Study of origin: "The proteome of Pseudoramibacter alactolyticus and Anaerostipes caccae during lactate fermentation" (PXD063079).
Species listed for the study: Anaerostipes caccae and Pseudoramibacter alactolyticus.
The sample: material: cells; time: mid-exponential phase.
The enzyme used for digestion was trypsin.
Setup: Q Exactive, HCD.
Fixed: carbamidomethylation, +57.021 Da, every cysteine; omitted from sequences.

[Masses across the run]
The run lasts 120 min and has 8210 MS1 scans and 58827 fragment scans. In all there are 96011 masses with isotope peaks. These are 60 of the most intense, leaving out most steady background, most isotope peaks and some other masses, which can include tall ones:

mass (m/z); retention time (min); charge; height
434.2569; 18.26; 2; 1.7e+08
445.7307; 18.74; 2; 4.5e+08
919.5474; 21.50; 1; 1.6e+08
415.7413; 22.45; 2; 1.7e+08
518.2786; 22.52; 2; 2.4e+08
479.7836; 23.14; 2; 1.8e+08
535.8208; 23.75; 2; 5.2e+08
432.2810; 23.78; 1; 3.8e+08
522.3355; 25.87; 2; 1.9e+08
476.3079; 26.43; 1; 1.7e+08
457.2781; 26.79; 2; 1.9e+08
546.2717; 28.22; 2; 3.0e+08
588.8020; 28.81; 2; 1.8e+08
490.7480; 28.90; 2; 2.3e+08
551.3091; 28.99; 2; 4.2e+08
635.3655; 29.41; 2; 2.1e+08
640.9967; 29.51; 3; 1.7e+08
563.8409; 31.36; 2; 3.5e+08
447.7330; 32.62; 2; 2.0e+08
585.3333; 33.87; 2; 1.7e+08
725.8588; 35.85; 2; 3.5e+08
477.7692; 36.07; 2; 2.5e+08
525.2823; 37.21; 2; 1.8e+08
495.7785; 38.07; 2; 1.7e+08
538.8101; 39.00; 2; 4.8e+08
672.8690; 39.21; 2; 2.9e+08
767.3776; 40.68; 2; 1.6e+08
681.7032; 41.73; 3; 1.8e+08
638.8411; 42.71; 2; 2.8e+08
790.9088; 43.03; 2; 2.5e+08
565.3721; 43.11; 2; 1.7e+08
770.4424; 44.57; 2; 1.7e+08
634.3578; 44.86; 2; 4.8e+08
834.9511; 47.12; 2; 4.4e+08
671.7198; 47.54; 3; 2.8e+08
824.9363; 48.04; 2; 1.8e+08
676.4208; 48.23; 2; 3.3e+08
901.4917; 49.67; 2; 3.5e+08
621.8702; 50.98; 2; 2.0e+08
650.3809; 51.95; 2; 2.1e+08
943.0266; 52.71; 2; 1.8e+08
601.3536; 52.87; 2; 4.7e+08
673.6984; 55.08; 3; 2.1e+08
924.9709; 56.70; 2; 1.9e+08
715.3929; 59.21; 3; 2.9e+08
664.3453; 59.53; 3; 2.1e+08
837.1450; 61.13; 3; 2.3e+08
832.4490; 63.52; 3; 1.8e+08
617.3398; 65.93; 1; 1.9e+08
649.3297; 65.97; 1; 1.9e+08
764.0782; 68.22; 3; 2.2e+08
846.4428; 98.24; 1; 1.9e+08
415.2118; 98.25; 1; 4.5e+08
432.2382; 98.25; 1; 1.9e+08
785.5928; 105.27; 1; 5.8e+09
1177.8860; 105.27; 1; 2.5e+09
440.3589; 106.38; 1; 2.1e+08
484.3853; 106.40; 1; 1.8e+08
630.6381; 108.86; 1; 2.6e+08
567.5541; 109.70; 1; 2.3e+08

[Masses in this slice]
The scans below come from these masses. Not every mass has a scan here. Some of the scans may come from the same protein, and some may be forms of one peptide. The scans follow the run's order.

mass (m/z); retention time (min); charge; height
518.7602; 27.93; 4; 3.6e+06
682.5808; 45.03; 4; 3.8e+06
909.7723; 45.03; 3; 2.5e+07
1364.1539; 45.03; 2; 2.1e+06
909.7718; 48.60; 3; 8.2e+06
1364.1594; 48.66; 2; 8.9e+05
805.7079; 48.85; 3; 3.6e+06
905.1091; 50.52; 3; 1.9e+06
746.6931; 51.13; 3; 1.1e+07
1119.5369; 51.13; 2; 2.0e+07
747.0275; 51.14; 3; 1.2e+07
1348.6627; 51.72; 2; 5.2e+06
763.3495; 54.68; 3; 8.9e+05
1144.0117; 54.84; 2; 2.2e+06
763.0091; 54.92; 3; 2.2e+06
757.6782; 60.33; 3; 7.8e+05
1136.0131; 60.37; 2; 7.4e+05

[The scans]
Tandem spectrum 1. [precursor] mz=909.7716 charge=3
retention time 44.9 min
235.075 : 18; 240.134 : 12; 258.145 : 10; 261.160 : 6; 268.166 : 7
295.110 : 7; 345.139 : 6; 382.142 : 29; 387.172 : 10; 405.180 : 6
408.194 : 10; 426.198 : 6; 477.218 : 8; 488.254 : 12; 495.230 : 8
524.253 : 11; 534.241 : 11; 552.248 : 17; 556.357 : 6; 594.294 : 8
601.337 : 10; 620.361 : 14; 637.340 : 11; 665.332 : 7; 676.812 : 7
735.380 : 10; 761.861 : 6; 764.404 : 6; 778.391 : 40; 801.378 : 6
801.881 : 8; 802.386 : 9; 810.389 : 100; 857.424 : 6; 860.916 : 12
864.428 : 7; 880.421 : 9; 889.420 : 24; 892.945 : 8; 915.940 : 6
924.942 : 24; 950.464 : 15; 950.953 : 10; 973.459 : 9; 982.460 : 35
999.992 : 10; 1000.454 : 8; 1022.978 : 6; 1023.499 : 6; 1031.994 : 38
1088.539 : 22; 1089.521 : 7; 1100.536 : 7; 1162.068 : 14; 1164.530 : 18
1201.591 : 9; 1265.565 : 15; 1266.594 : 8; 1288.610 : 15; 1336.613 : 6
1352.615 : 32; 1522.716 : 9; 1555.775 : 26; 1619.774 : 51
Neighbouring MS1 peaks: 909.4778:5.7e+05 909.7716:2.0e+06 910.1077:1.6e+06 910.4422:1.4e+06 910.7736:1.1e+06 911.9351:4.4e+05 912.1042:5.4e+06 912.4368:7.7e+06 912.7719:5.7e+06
Fragment ions:
m/z 810.39: y15²⁺
m/z 1619.77: y15
m/z 778.39: y15-CH4SO²⁺
m/z 1031.99: y20²⁺
m/z 982.46: y19²⁺
m/z 1352.62: y12
m/z 382.14: internal SM(+15.99)F
m/z 1555.78: y15-CH4SO
m/z 924.94: y18²⁺
m/z 889.42: y17²⁺
m/z 1088.54: y21²⁺
m/z 235.08: internal SM(+15.99)
m/z 1164.53: y10
m/z 552.25: b5
m/z 1288.61: y12-CH4SO
m/z 1265.57: y11
m/z 950.46: b9
m/z 620.36: y5
m/z 1162.07: y22²⁺
m/z 240.13: b3-H2O
m/z 860.92: y16²⁺
m/z 488.25: b5-CH4SO
m/z 534.24: b5-H2O
m/z 637.34: a6
m/z 524.25: a5
m/z 408.19: internal M(+15.99)FL
m/z 387.17: b4-H2O
m/z 601.34: b6-CH4SO
m/z 999.99: y20-CH4SO²⁺
m/z 258.15: b3
m/z 735.38: y6
m/z 1522.72: y14
m/z 880.42: y17-H2O²⁺
m/z 802.39: y15-NH3²⁺ 13C
m/z 973.46: y19-H2O²⁺
m/z 495.23: internal ISM(+15.99)F
m/z 801.88: y15-NH3²⁺
m/z 892.95: y18-CH4SO²⁺
m/z 1100.54: y10-CH4SO
m/z 295.11: internal M(+15.99)F
m/z 676.81: y12²⁺
m/z 665.33: b6
m/z 864.43: y7
m/z 268.17: internal PGL
m/z 261.16: internal FL
m/z 405.18: b4
m/z 915.94: y18-H2O²⁺
m/z 801.38: y15-H2O²⁺
m/z 1022.98: y20-H2O²⁺
m/z 556.36: y5-CH4SO
m/z 761.86: y14²⁺
m/z 345.14: internal DAGT
m/z 857.42: y17-CH4SO²⁺
m/z 764.40: b7
Sequence: GISM(+15.99)FLVDAGTPGLSTGNEEDKM(+15.99)GIR (confidence 0.99)

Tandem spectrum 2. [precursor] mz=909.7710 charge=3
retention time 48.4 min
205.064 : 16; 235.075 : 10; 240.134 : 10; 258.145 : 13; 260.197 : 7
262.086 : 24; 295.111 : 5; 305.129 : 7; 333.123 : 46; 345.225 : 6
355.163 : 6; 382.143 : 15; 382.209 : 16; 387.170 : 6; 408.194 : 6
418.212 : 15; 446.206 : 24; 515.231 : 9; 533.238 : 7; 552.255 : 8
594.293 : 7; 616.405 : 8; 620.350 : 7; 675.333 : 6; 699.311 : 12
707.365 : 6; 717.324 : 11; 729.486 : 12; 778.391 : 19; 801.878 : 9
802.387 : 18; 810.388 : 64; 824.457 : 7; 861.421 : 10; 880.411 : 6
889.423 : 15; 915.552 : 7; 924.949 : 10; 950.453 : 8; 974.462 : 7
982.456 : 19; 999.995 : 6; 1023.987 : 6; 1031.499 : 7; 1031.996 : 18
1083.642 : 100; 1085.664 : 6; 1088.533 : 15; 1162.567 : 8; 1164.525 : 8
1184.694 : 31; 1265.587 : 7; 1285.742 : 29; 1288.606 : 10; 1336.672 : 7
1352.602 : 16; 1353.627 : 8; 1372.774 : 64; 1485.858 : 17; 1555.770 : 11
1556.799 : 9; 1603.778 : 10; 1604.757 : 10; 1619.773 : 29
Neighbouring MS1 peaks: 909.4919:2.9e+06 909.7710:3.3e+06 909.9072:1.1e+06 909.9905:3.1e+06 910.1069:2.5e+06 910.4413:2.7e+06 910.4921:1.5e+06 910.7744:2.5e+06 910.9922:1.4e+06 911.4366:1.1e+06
The same precursor as scan 1, but 4 min later. Recurring here: scan 1's y12, y15, y15²⁺, y17²⁺, y18²⁺, y19²⁺, y20²⁺ and y21²⁺.
Fragment ions:
m/z 810.39: y15²⁺
m/z 1619.77: y15
m/z 778.39: y15-CH4SO²⁺
m/z 982.46: y19²⁺
m/z 1032.00: y20²⁺
m/z 1352.60: y12
m/z 889.42: y17²⁺
m/z 382.14: internal SM(+15.99)F
m/z 1088.53: y21²⁺
m/z 258.15: b3
m/z 1555.77: y15-CH4SO
m/z 924.95: y18²⁺
m/z 240.13: b3-H2O
m/z 861.42: b8-H2O
m/z 801.88: y15-NH3²⁺
m/z 1556.80: b17-CH4SO
m/z 1164.53: y10
m/z 950.45: b9
m/z 552.26: b5
m/z 620.35: y5
m/z 1265.59: y11
m/z 345.23: y3
m/z 387.17: b4-H2O
m/z 880.41: y17-H2O²⁺
m/z 1000.00: y20-CH4SO²⁺
m/z 408.19: internal M(+15.99)FL
Sequence: GISM(+15.99)FLVDAGTPGLSTGNEEDKM(+15.99)GIR (confidence 0.90)
Looks chimeric with: M(+15.99)GGALSTTPAADLGSIVIK (2+, m/z 909.49): b2 205.06, y2 260.20, b3 262.09, b4 333.12, b5 446.21, b6 533.24, y6 616.41, y7 729.49, y9 915.55, b11 974.46, y11 1083.64, y12 1184.69, y13 1285.74, y14 1372.77, y15 1485.86

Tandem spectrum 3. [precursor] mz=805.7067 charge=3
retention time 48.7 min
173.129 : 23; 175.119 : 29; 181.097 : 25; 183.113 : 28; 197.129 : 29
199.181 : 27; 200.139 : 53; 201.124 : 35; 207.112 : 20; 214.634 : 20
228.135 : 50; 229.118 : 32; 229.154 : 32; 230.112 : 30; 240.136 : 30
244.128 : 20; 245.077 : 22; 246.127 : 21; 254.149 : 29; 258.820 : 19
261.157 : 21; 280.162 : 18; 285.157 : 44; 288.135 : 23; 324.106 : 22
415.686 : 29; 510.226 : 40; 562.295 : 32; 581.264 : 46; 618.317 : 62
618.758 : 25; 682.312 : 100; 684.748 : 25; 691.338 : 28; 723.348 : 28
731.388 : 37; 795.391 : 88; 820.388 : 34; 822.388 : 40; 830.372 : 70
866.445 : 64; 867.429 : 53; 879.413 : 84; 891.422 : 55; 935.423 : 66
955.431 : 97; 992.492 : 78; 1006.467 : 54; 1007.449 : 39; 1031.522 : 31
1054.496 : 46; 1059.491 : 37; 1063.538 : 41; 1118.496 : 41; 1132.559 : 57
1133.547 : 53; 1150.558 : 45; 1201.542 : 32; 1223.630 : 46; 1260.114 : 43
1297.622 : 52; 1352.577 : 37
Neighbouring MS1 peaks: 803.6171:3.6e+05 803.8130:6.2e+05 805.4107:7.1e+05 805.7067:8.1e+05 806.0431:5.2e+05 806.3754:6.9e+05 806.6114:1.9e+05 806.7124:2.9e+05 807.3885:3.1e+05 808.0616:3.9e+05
Fragment ions:
m/z 682.31: y6
m/z 955.43: y8
m/z 795.39: y7
m/z 879.41: b8
m/z 992.49: b9
m/z 618.32: y6-CH4SO
m/z 1132.56: b11-H2O
m/z 1133.55: b11-NH3
m/z 1297.62: b12
m/z 228.14: internal GGI
m/z 1054.50: y9-CH4SO
m/z 581.26: y5
m/z 1150.56: b11
m/z 1063.54: b10
m/z 1118.50: y9
m/z 822.39: b7
m/z 510.23: y4
m/z 1352.58: y11
m/z 244.13: y2-H2O
Sequence: KCFITN(+0.98)GGIASFYCITAM(+15.99)TDK (confidence 0.90)

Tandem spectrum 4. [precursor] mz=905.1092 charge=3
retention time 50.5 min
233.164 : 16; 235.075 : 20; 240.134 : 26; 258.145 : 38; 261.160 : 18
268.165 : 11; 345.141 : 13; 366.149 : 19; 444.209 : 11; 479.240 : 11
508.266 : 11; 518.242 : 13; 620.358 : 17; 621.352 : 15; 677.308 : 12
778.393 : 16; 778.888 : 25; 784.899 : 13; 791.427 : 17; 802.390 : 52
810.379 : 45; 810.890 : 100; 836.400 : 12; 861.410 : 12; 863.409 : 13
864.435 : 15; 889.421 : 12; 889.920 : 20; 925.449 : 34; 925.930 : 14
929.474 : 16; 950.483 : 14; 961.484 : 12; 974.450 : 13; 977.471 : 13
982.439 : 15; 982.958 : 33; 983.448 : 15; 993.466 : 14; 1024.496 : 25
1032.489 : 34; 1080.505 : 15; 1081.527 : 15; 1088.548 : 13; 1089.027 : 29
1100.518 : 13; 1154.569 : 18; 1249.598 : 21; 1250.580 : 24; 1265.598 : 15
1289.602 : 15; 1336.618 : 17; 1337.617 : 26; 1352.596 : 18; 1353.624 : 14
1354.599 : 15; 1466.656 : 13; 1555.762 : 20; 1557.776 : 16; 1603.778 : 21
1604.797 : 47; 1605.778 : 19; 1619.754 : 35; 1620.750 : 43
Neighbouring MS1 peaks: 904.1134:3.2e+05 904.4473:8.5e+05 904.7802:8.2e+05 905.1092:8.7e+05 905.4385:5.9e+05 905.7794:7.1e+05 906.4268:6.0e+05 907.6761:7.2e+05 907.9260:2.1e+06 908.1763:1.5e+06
Fragment ions:
m/z 810.89: y15²⁺
m/z 1604.80: b17
m/z 1620.75: y15
m/z 258.15: b3
m/z 1032.49: y20²⁺
m/z 925.45: y18²⁺
m/z 982.96: y19²⁺
m/z 1089.03: y21²⁺
m/z 240.13: b3-H2O
m/z 778.89: y15-CH4SO²⁺
m/z 889.92: y17²⁺
m/z 366.15: internal SMF
m/z 620.36: y5
m/z 929.47: y8-CH4SO
m/z 1080.51: y21-NH3²⁺
m/z 1289.60: y12-CH4SO
m/z 864.44: y7
m/z 1353.62: y12
m/z 993.47: y8
m/z 1466.66: y13
m/z 345.14: internal DAGT
m/z 974.45: y19-NH3²⁺
m/z 518.24: b5-H2O
m/z 861.41: y16²⁺
m/z 677.31: y12²⁺
m/z 268.17: internal PGL
Sequence: GISMFLVDAGTPGLSTGN(+0.98)EEDKM(+15.99)GIR via the M+1 peak (confidence 0.75) or GISMFLVDAGTPGLSTGNEEDKM(+15.99)GIR via the M+2 peak (confidence 0.10)

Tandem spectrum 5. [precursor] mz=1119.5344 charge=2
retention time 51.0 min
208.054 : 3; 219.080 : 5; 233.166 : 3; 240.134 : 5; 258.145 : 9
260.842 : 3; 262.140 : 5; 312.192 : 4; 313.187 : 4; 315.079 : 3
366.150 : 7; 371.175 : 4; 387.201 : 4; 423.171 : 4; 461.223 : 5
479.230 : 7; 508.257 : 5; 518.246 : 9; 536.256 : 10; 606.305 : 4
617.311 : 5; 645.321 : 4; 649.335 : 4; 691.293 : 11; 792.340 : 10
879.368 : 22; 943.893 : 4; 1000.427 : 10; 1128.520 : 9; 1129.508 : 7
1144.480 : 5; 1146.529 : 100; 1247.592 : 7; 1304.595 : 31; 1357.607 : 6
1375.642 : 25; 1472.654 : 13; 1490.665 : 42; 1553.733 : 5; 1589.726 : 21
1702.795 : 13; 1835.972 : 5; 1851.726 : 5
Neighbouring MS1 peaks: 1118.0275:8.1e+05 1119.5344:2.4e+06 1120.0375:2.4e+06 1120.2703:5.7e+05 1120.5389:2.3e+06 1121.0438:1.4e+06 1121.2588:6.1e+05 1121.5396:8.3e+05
Fragment ions:
m/z 1146.53: y11
m/z 1490.67: y15
m/z 1304.60: y13
m/z 1375.64: y14
m/z 879.37: y8
m/z 1589.73: y16
m/z 1472.65: y15-H2O
m/z 1702.80: y17
m/z 691.29: y6
m/z 792.34: y7
m/z 536.26: b5
m/z 258.15: b3
m/z 518.25: b5-H2O
m/z 1128.52: y11-H2O
m/z 1129.51: y11-NH3
m/z 479.23: internal ISMF
m/z 1247.59: y12
m/z 366.15: internal SMF
m/z 1357.61: y14-H2O
m/z 262.14: y2
m/z 508.26: a5
m/z 219.08: internal SM
m/z 240.13: b3-H2O
m/z 649.34: b6
m/z 371.18: b4-H2O
Sequence: GISMFLVDAGTPGLSTGNEEDK (confidence 0.99)

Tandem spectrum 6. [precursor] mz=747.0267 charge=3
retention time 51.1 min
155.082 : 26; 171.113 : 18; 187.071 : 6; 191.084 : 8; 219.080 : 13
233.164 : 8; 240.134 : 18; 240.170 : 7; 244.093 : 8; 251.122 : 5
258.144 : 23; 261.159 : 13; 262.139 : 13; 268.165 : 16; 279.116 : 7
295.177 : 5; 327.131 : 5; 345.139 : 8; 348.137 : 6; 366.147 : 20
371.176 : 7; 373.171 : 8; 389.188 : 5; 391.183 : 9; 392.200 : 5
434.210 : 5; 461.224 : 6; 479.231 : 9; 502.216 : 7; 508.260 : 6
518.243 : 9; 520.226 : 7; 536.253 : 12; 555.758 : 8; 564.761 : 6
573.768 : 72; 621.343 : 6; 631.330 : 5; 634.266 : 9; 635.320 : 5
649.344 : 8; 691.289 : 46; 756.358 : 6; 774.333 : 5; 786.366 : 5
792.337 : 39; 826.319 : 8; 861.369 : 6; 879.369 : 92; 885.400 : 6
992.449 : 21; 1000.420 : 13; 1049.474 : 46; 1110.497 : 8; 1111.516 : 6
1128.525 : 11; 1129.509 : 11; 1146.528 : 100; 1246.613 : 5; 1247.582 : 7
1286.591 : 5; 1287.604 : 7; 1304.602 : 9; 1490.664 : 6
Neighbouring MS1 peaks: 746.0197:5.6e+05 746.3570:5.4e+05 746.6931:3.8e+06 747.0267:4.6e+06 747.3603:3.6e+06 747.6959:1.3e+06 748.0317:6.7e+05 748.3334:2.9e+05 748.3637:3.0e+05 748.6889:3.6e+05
Fragment ions:
m/z 1146.53: y11
m/z 879.37: y8
m/z 573.77: y11²⁺
m/z 1049.47: y10
m/z 691.29: y6
m/z 792.34: y7
m/z 155.08: internal PG
m/z 258.14: b3
m/z 992.45: y9
m/z 366.15: internal SMF
m/z 240.13: b3-H2O
m/z 171.11: b2
m/z 268.17: internal PGL
m/z 261.16: internal FL
m/z 219.08: internal SM
m/z 262.14: y2
m/z 536.25: b5
m/z 1128.53: y11-H2O
m/z 1129.51: y11-NH3
m/z 634.27: y5
m/z 518.24: b5-H2O
m/z 1304.60: y13
m/z 391.18: y3
m/z 479.23: internal ISMF
m/z 191.08: internal SM-CO
m/z 373.17: y3-H2O
m/z 649.34: b6
m/z 244.09: internal NE
m/z 345.14: internal DAGT
m/z 233.16: internal FL-CO
m/z 1247.58: y12
m/z 371.18: b4-H2O
m/z 520.23: y4
m/z 1287.60: y13-H2O 13C
m/z 502.22: y4-H2O
m/z 279.12: internal MF
m/z 187.07: internal DA
m/z 1490.66: y15
m/z 348.14: internal SMF-H2O
m/z 564.76: y11-H2O²⁺
m/z 508.26: a5
m/z 621.34: a6
m/z 786.37: y16-H2O²⁺
m/z 392.20: internal MFL
m/z 631.33: b6-H2O
m/z 774.33: y7-H2O
m/z 1246.61: b13
m/z 389.19: b4
m/z 251.12: internal MF-CO
m/z 1286.59: y13-H2O
Sequence: GISMFLVDAGTPGLSTGNEEDK via the M+1 peak (confidence 0.99)

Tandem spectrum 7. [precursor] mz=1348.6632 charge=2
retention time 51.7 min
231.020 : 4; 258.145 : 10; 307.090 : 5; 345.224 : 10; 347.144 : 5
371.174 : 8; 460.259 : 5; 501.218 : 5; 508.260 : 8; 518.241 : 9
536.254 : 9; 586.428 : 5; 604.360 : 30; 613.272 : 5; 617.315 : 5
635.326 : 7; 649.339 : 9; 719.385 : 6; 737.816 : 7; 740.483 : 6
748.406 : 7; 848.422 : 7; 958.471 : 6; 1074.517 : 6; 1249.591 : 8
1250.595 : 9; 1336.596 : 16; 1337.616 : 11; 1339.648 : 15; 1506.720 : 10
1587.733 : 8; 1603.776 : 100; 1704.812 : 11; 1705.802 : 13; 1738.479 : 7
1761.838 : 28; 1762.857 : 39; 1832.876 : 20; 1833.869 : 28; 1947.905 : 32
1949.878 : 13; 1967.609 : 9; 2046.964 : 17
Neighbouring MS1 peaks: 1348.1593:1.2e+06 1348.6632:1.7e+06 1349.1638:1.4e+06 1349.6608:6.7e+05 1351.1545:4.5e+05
Fragment ions:
m/z 1603.78: y15
m/z 1762.86: y17 13C
m/z 1947.91: y19
m/z 604.36: y5
m/z 1833.87: y18 13C
m/z 1761.84: y17
m/z 1832.88: y18
m/z 2046.96: y20
m/z 1339.65: p-NH3²⁺
m/z 1705.80: y16 13C
m/z 1704.81: y16
m/z 1506.72: y14
m/z 258.15: b3
m/z 345.22: y3
m/z 518.24: b5-H2O
m/z 536.25: b5
m/z 1250.60: y11 13C
m/z 649.34: b6
m/z 508.26: a5
m/z 371.17: b4-H2O
m/z 1249.59: y11
m/z 848.42: y7
m/z 748.41: b7
m/z 1074.52: b11-H2O
m/z 719.39: y6
Sequence: GISMFLVDAGTPGLSTGNEEDKMGIR via the M+1 peak (confidence 0.99)

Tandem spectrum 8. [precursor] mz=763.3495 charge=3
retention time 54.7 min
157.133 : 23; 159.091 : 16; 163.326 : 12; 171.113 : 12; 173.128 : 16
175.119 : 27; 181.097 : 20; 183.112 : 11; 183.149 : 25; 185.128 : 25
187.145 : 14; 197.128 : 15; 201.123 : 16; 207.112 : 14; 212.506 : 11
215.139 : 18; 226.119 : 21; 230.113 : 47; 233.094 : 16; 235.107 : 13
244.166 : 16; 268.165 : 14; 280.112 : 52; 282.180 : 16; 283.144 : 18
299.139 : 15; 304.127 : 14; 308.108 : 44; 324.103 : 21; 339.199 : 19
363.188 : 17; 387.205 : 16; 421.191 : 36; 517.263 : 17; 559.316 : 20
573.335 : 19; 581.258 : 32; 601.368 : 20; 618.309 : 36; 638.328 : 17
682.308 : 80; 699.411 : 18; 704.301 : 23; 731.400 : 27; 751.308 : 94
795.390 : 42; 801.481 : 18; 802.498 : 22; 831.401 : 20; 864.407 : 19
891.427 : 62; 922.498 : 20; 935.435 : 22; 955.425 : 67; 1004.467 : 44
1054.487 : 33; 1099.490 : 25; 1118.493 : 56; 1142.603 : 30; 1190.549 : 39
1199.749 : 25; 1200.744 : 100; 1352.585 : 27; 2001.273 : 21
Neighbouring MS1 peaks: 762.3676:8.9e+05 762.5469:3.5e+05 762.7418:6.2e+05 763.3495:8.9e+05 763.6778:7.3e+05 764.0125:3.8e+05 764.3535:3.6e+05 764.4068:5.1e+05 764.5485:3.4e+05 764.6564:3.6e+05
Fragment ions:
m/z 751.31: b7
m/z 682.31: y6
m/z 955.43: y8
m/z 891.43: y8-CH4SO
m/z 1118.49: y9
m/z 280.11: a2
m/z 308.11: b2
m/z 1004.47: b10-H2O
m/z 795.39: y7
m/z 618.31: y6-CH4SO
m/z 421.19: b3
m/z 1054.49: y9-CH4SO
m/z 581.26: y5
m/z 1352.59: y11
m/z 935.44: b9
m/z 864.41: b8
m/z 517.26: y5-CH4SO
m/z 363.19: y3
Sequence: CFITN(+0.98)GGIASFYCITAM(+15.99)TDK via the M+1 peak (confidence 0.90)

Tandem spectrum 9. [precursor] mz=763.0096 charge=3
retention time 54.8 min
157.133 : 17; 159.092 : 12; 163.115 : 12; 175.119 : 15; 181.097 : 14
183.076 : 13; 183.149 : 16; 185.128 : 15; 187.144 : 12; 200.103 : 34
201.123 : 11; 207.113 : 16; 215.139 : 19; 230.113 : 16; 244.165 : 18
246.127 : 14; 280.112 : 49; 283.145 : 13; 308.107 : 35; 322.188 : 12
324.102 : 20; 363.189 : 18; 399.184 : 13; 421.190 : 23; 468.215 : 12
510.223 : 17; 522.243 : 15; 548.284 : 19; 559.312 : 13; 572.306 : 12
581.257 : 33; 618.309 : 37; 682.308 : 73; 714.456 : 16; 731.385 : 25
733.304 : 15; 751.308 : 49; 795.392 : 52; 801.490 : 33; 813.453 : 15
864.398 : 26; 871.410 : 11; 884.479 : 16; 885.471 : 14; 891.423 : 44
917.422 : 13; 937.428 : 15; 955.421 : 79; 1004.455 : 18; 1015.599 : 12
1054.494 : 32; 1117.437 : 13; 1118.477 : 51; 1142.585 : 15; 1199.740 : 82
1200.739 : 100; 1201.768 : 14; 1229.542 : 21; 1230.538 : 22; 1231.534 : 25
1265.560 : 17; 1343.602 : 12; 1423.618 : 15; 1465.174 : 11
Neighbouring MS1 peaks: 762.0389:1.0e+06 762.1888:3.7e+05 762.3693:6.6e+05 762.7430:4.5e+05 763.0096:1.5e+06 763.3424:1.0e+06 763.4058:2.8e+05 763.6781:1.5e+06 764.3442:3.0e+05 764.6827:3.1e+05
Compared with scan 3, the neutral mass is about 128.09 Da lighter. The peaks in common include that scan's y4, y5, y6, y7, y8 and y9. Moved by the same mass: that scan's b8 to 751.31 (b7 here), b9 to 864.40 (b8 here).
Fragment ions:
m/z 955.42: y8
m/z 682.31: y6
m/z 795.39: y7
m/z 1118.48: y9
m/z 751.31: b7
m/z 280.11: a2
m/z 891.42: y8-CH4SO
m/z 618.31: y6-CH4SO
m/z 308.11: b2
m/z 581.26: y5
m/z 1054.49: y9-CH4SO
m/z 864.40: b8
m/z 421.19: b3
m/z 363.19: y3
m/z 1004.46: b10-H2O
m/z 1265.56: y10
m/z 510.22: y4
m/z 522.24: b4
m/z 733.30: b7-H2O
m/z 1423.62: y12
m/z 937.43: y8-H2O
m/z 917.42: b9-H2O
Sequence: CFITN(+0.98)GGIASFYCITAM(+15.99)TDK (confidence 0.95)

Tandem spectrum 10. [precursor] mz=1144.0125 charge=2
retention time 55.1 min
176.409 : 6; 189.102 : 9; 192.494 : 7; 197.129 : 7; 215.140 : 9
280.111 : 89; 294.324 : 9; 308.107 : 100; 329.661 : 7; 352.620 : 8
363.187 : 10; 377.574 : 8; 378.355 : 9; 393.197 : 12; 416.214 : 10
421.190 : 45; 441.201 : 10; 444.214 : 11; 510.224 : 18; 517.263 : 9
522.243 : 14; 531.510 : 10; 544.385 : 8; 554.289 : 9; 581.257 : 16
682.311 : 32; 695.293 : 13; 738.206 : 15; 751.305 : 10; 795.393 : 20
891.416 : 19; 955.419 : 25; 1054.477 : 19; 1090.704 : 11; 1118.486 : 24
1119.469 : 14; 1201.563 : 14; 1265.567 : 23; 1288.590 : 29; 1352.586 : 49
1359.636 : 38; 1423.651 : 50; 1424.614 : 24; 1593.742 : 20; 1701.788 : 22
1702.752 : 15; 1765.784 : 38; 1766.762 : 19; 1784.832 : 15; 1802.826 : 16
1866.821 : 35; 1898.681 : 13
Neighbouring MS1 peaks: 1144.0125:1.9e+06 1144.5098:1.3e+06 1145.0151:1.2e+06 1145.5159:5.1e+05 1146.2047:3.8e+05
Same neutral mass as scan 9, at another charge and at about the same time. The peaks in common include that scan's y3, y4, y5, y6, y7, y8, y9 and y10.
Fragment ions:
m/z 308.11: b2
m/z 280.11: a2
m/z 1423.65: y12
m/z 1352.59: y11
m/z 421.19: b3
m/z 1765.78: y16
m/z 1866.82: y17
m/z 682.31: y6
m/z 1288.59: y11-CH4SO
m/z 955.42: y8
m/z 1118.49: y9
m/z 1265.57: y10
m/z 1701.79: y16-CH4SO
m/z 1593.74: y14
m/z 795.39: y7
m/z 510.22: y4
m/z 1802.83: y17-CH4SO
m/z 581.26: y5
m/z 1201.56: y10-CH4SO
m/z 522.24: b4
m/z 393.20: a3
m/z 751.31: b7
m/z 363.19: y3
m/z 215.14: internal IT
m/z 517.26: y5-CH4SO
m/z 197.13: internal IT-H2O
Sequence: CFITN(+0.98)GGIASFYCITAM(+15.99)TDK (confidence 0.95)

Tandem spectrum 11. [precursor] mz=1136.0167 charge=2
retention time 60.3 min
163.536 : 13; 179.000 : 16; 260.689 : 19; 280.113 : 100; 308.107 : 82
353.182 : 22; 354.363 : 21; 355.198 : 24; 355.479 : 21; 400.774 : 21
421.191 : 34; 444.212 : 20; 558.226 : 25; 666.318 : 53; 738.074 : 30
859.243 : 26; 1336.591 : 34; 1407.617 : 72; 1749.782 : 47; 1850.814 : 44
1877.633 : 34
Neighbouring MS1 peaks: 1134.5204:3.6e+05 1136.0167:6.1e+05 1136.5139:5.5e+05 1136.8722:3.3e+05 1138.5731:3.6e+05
Against scan 9, the neutral mass is about 15.99 Da lighter. Shared peaks include that scan's b2 and b3. Shifted by that mass: scan 9's y6 to 666.32, y12 to 1407.62.
Fragment ions:
m/z 280.11: a2
m/z 308.11: b2
m/z 1407.62: y12
m/z 666.32: y6
m/z 1749.78: y16
m/z 1850.81: y17
m/z 421.19: b3
m/z 1336.59: y11
Sequence: CFITN(+0.98)GGIASFYCITAMTDK (confidence 0.90)

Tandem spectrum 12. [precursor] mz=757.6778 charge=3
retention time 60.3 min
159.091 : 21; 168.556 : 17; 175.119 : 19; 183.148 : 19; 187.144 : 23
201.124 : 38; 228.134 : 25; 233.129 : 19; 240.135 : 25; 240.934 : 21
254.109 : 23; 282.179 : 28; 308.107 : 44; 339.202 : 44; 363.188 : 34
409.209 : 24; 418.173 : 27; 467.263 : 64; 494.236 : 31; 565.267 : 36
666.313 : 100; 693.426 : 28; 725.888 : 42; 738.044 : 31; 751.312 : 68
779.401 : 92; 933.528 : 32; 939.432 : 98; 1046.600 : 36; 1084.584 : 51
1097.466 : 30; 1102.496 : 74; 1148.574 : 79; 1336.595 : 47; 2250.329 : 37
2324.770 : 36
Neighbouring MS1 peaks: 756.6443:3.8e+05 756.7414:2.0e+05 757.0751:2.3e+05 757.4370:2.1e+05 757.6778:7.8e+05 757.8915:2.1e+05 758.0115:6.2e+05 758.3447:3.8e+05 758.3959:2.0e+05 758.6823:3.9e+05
Same neutral mass as scan 11, at another charge and at about the same time. The peaks in common include that scan's b2, y6 and y11.
Fragment ions:
m/z 666.31: y6
m/z 939.43: y8
m/z 779.40: y7
m/z 1102.50: y9
m/z 751.31: b7
m/z 1336.60: y11
m/z 308.11: b2
m/z 565.27: y5
m/z 363.19: y3
m/z 228.13: internal GGI
Sequence: CFITN(+0.98)GGIASFYCITAMTDK (confidence 0.90)

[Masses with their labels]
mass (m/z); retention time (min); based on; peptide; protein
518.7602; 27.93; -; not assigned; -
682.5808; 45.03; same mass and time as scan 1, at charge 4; GISM(+15.99)FLVDAGTPGLSTGNEEDKM(+15.99)GIR; Acyl-CoA dehydrogenase, C-terminal domain protein (B0MCQ4)
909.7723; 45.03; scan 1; GISM(+15.99)FLVDAGTPGLSTGNEEDKM(+15.99)GIR; Acyl-CoA dehydrogenase, C-terminal domain protein (B0MCQ4)
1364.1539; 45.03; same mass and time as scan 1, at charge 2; GISM(+15.99)FLVDAGTPGLSTGNEEDKM(+15.99)GIR; Acyl-CoA dehydrogenase, C-terminal domain protein (B0MCQ4)
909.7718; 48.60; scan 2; GISM(+15.99)FLVDAGTPGLSTGNEEDKM(+15.99)GIR; Acyl-CoA dehydrogenase, C-terminal domain protein (B0MCQ4)
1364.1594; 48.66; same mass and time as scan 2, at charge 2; GISM(+15.99)FLVDAGTPGLSTGNEEDKM(+15.99)GIR; Acyl-CoA dehydrogenase, C-terminal domain protein (B0MCQ4)
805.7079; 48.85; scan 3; KCFITN(+0.98)GGIASFYCITAM(+15.99)TDK; Acyl-CoA dehydrogenase, C-terminal domain protein (B0MCQ4)
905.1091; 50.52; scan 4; GISMFLVDAGTPGLSTGN(+0.98)EEDKM(+15.99)GIR via the M+1 peak (uncertain); Acyl-CoA dehydrogenase, C-terminal domain protein (B0MCQ4)
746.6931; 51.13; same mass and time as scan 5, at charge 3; GISMFLVDAGTPGLSTGNEEDK; Acyl-CoA dehydrogenase, C-terminal domain protein (B0MCQ4)
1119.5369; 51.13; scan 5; GISMFLVDAGTPGLSTGNEEDK; Acyl-CoA dehydrogenase, C-terminal domain protein (B0MCQ4)
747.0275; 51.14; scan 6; GISMFLVDAGTPGLSTGNEEDK via the M+1 peak; Acyl-CoA dehydrogenase, C-terminal domain protein (B0MCQ4)
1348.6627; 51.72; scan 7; GISMFLVDAGTPGLSTGNEEDKMGIR via the M+1 peak; Acyl-CoA dehydrogenase, C-terminal domain protein (B0MCQ4)
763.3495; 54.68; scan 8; CFITN(+0.98)GGIASFYCITAM(+15.99)TDK via the M+1 peak; Acyl-CoA dehydrogenase, C-terminal domain protein (B0MCQ4)
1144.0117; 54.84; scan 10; CFITN(+0.98)GGIASFYCITAM(+15.99)TDK; Acyl-CoA dehydrogenase, C-terminal domain protein (B0MCQ4)
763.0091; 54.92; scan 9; CFITN(+0.98)GGIASFYCITAM(+15.99)TDK; Acyl-CoA dehydrogenase, C-terminal domain protein (B0MCQ4)
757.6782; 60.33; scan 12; CFITN(+0.98)GGIASFYCITAMTDK; Acyl-CoA dehydrogenase, C-terminal domain protein (B0MCQ4)
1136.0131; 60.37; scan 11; CFITN(+0.98)GGIASFYCITAMTDK; Acyl-CoA dehydrogenase, C-terminal domain protein (B0MCQ4)

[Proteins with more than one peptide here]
- Scans 1, 2, 3, 4, 5, 6, 7, 8, 9, 10, 11 and 12: 4 peptides of Acyl-CoA dehydrogenase, C-terminal domain protein (ANACAC_01346, B0MCQ4, Anaerostipes caccae). These scans cover residues 152-172 and 178-203 of its 378 residues.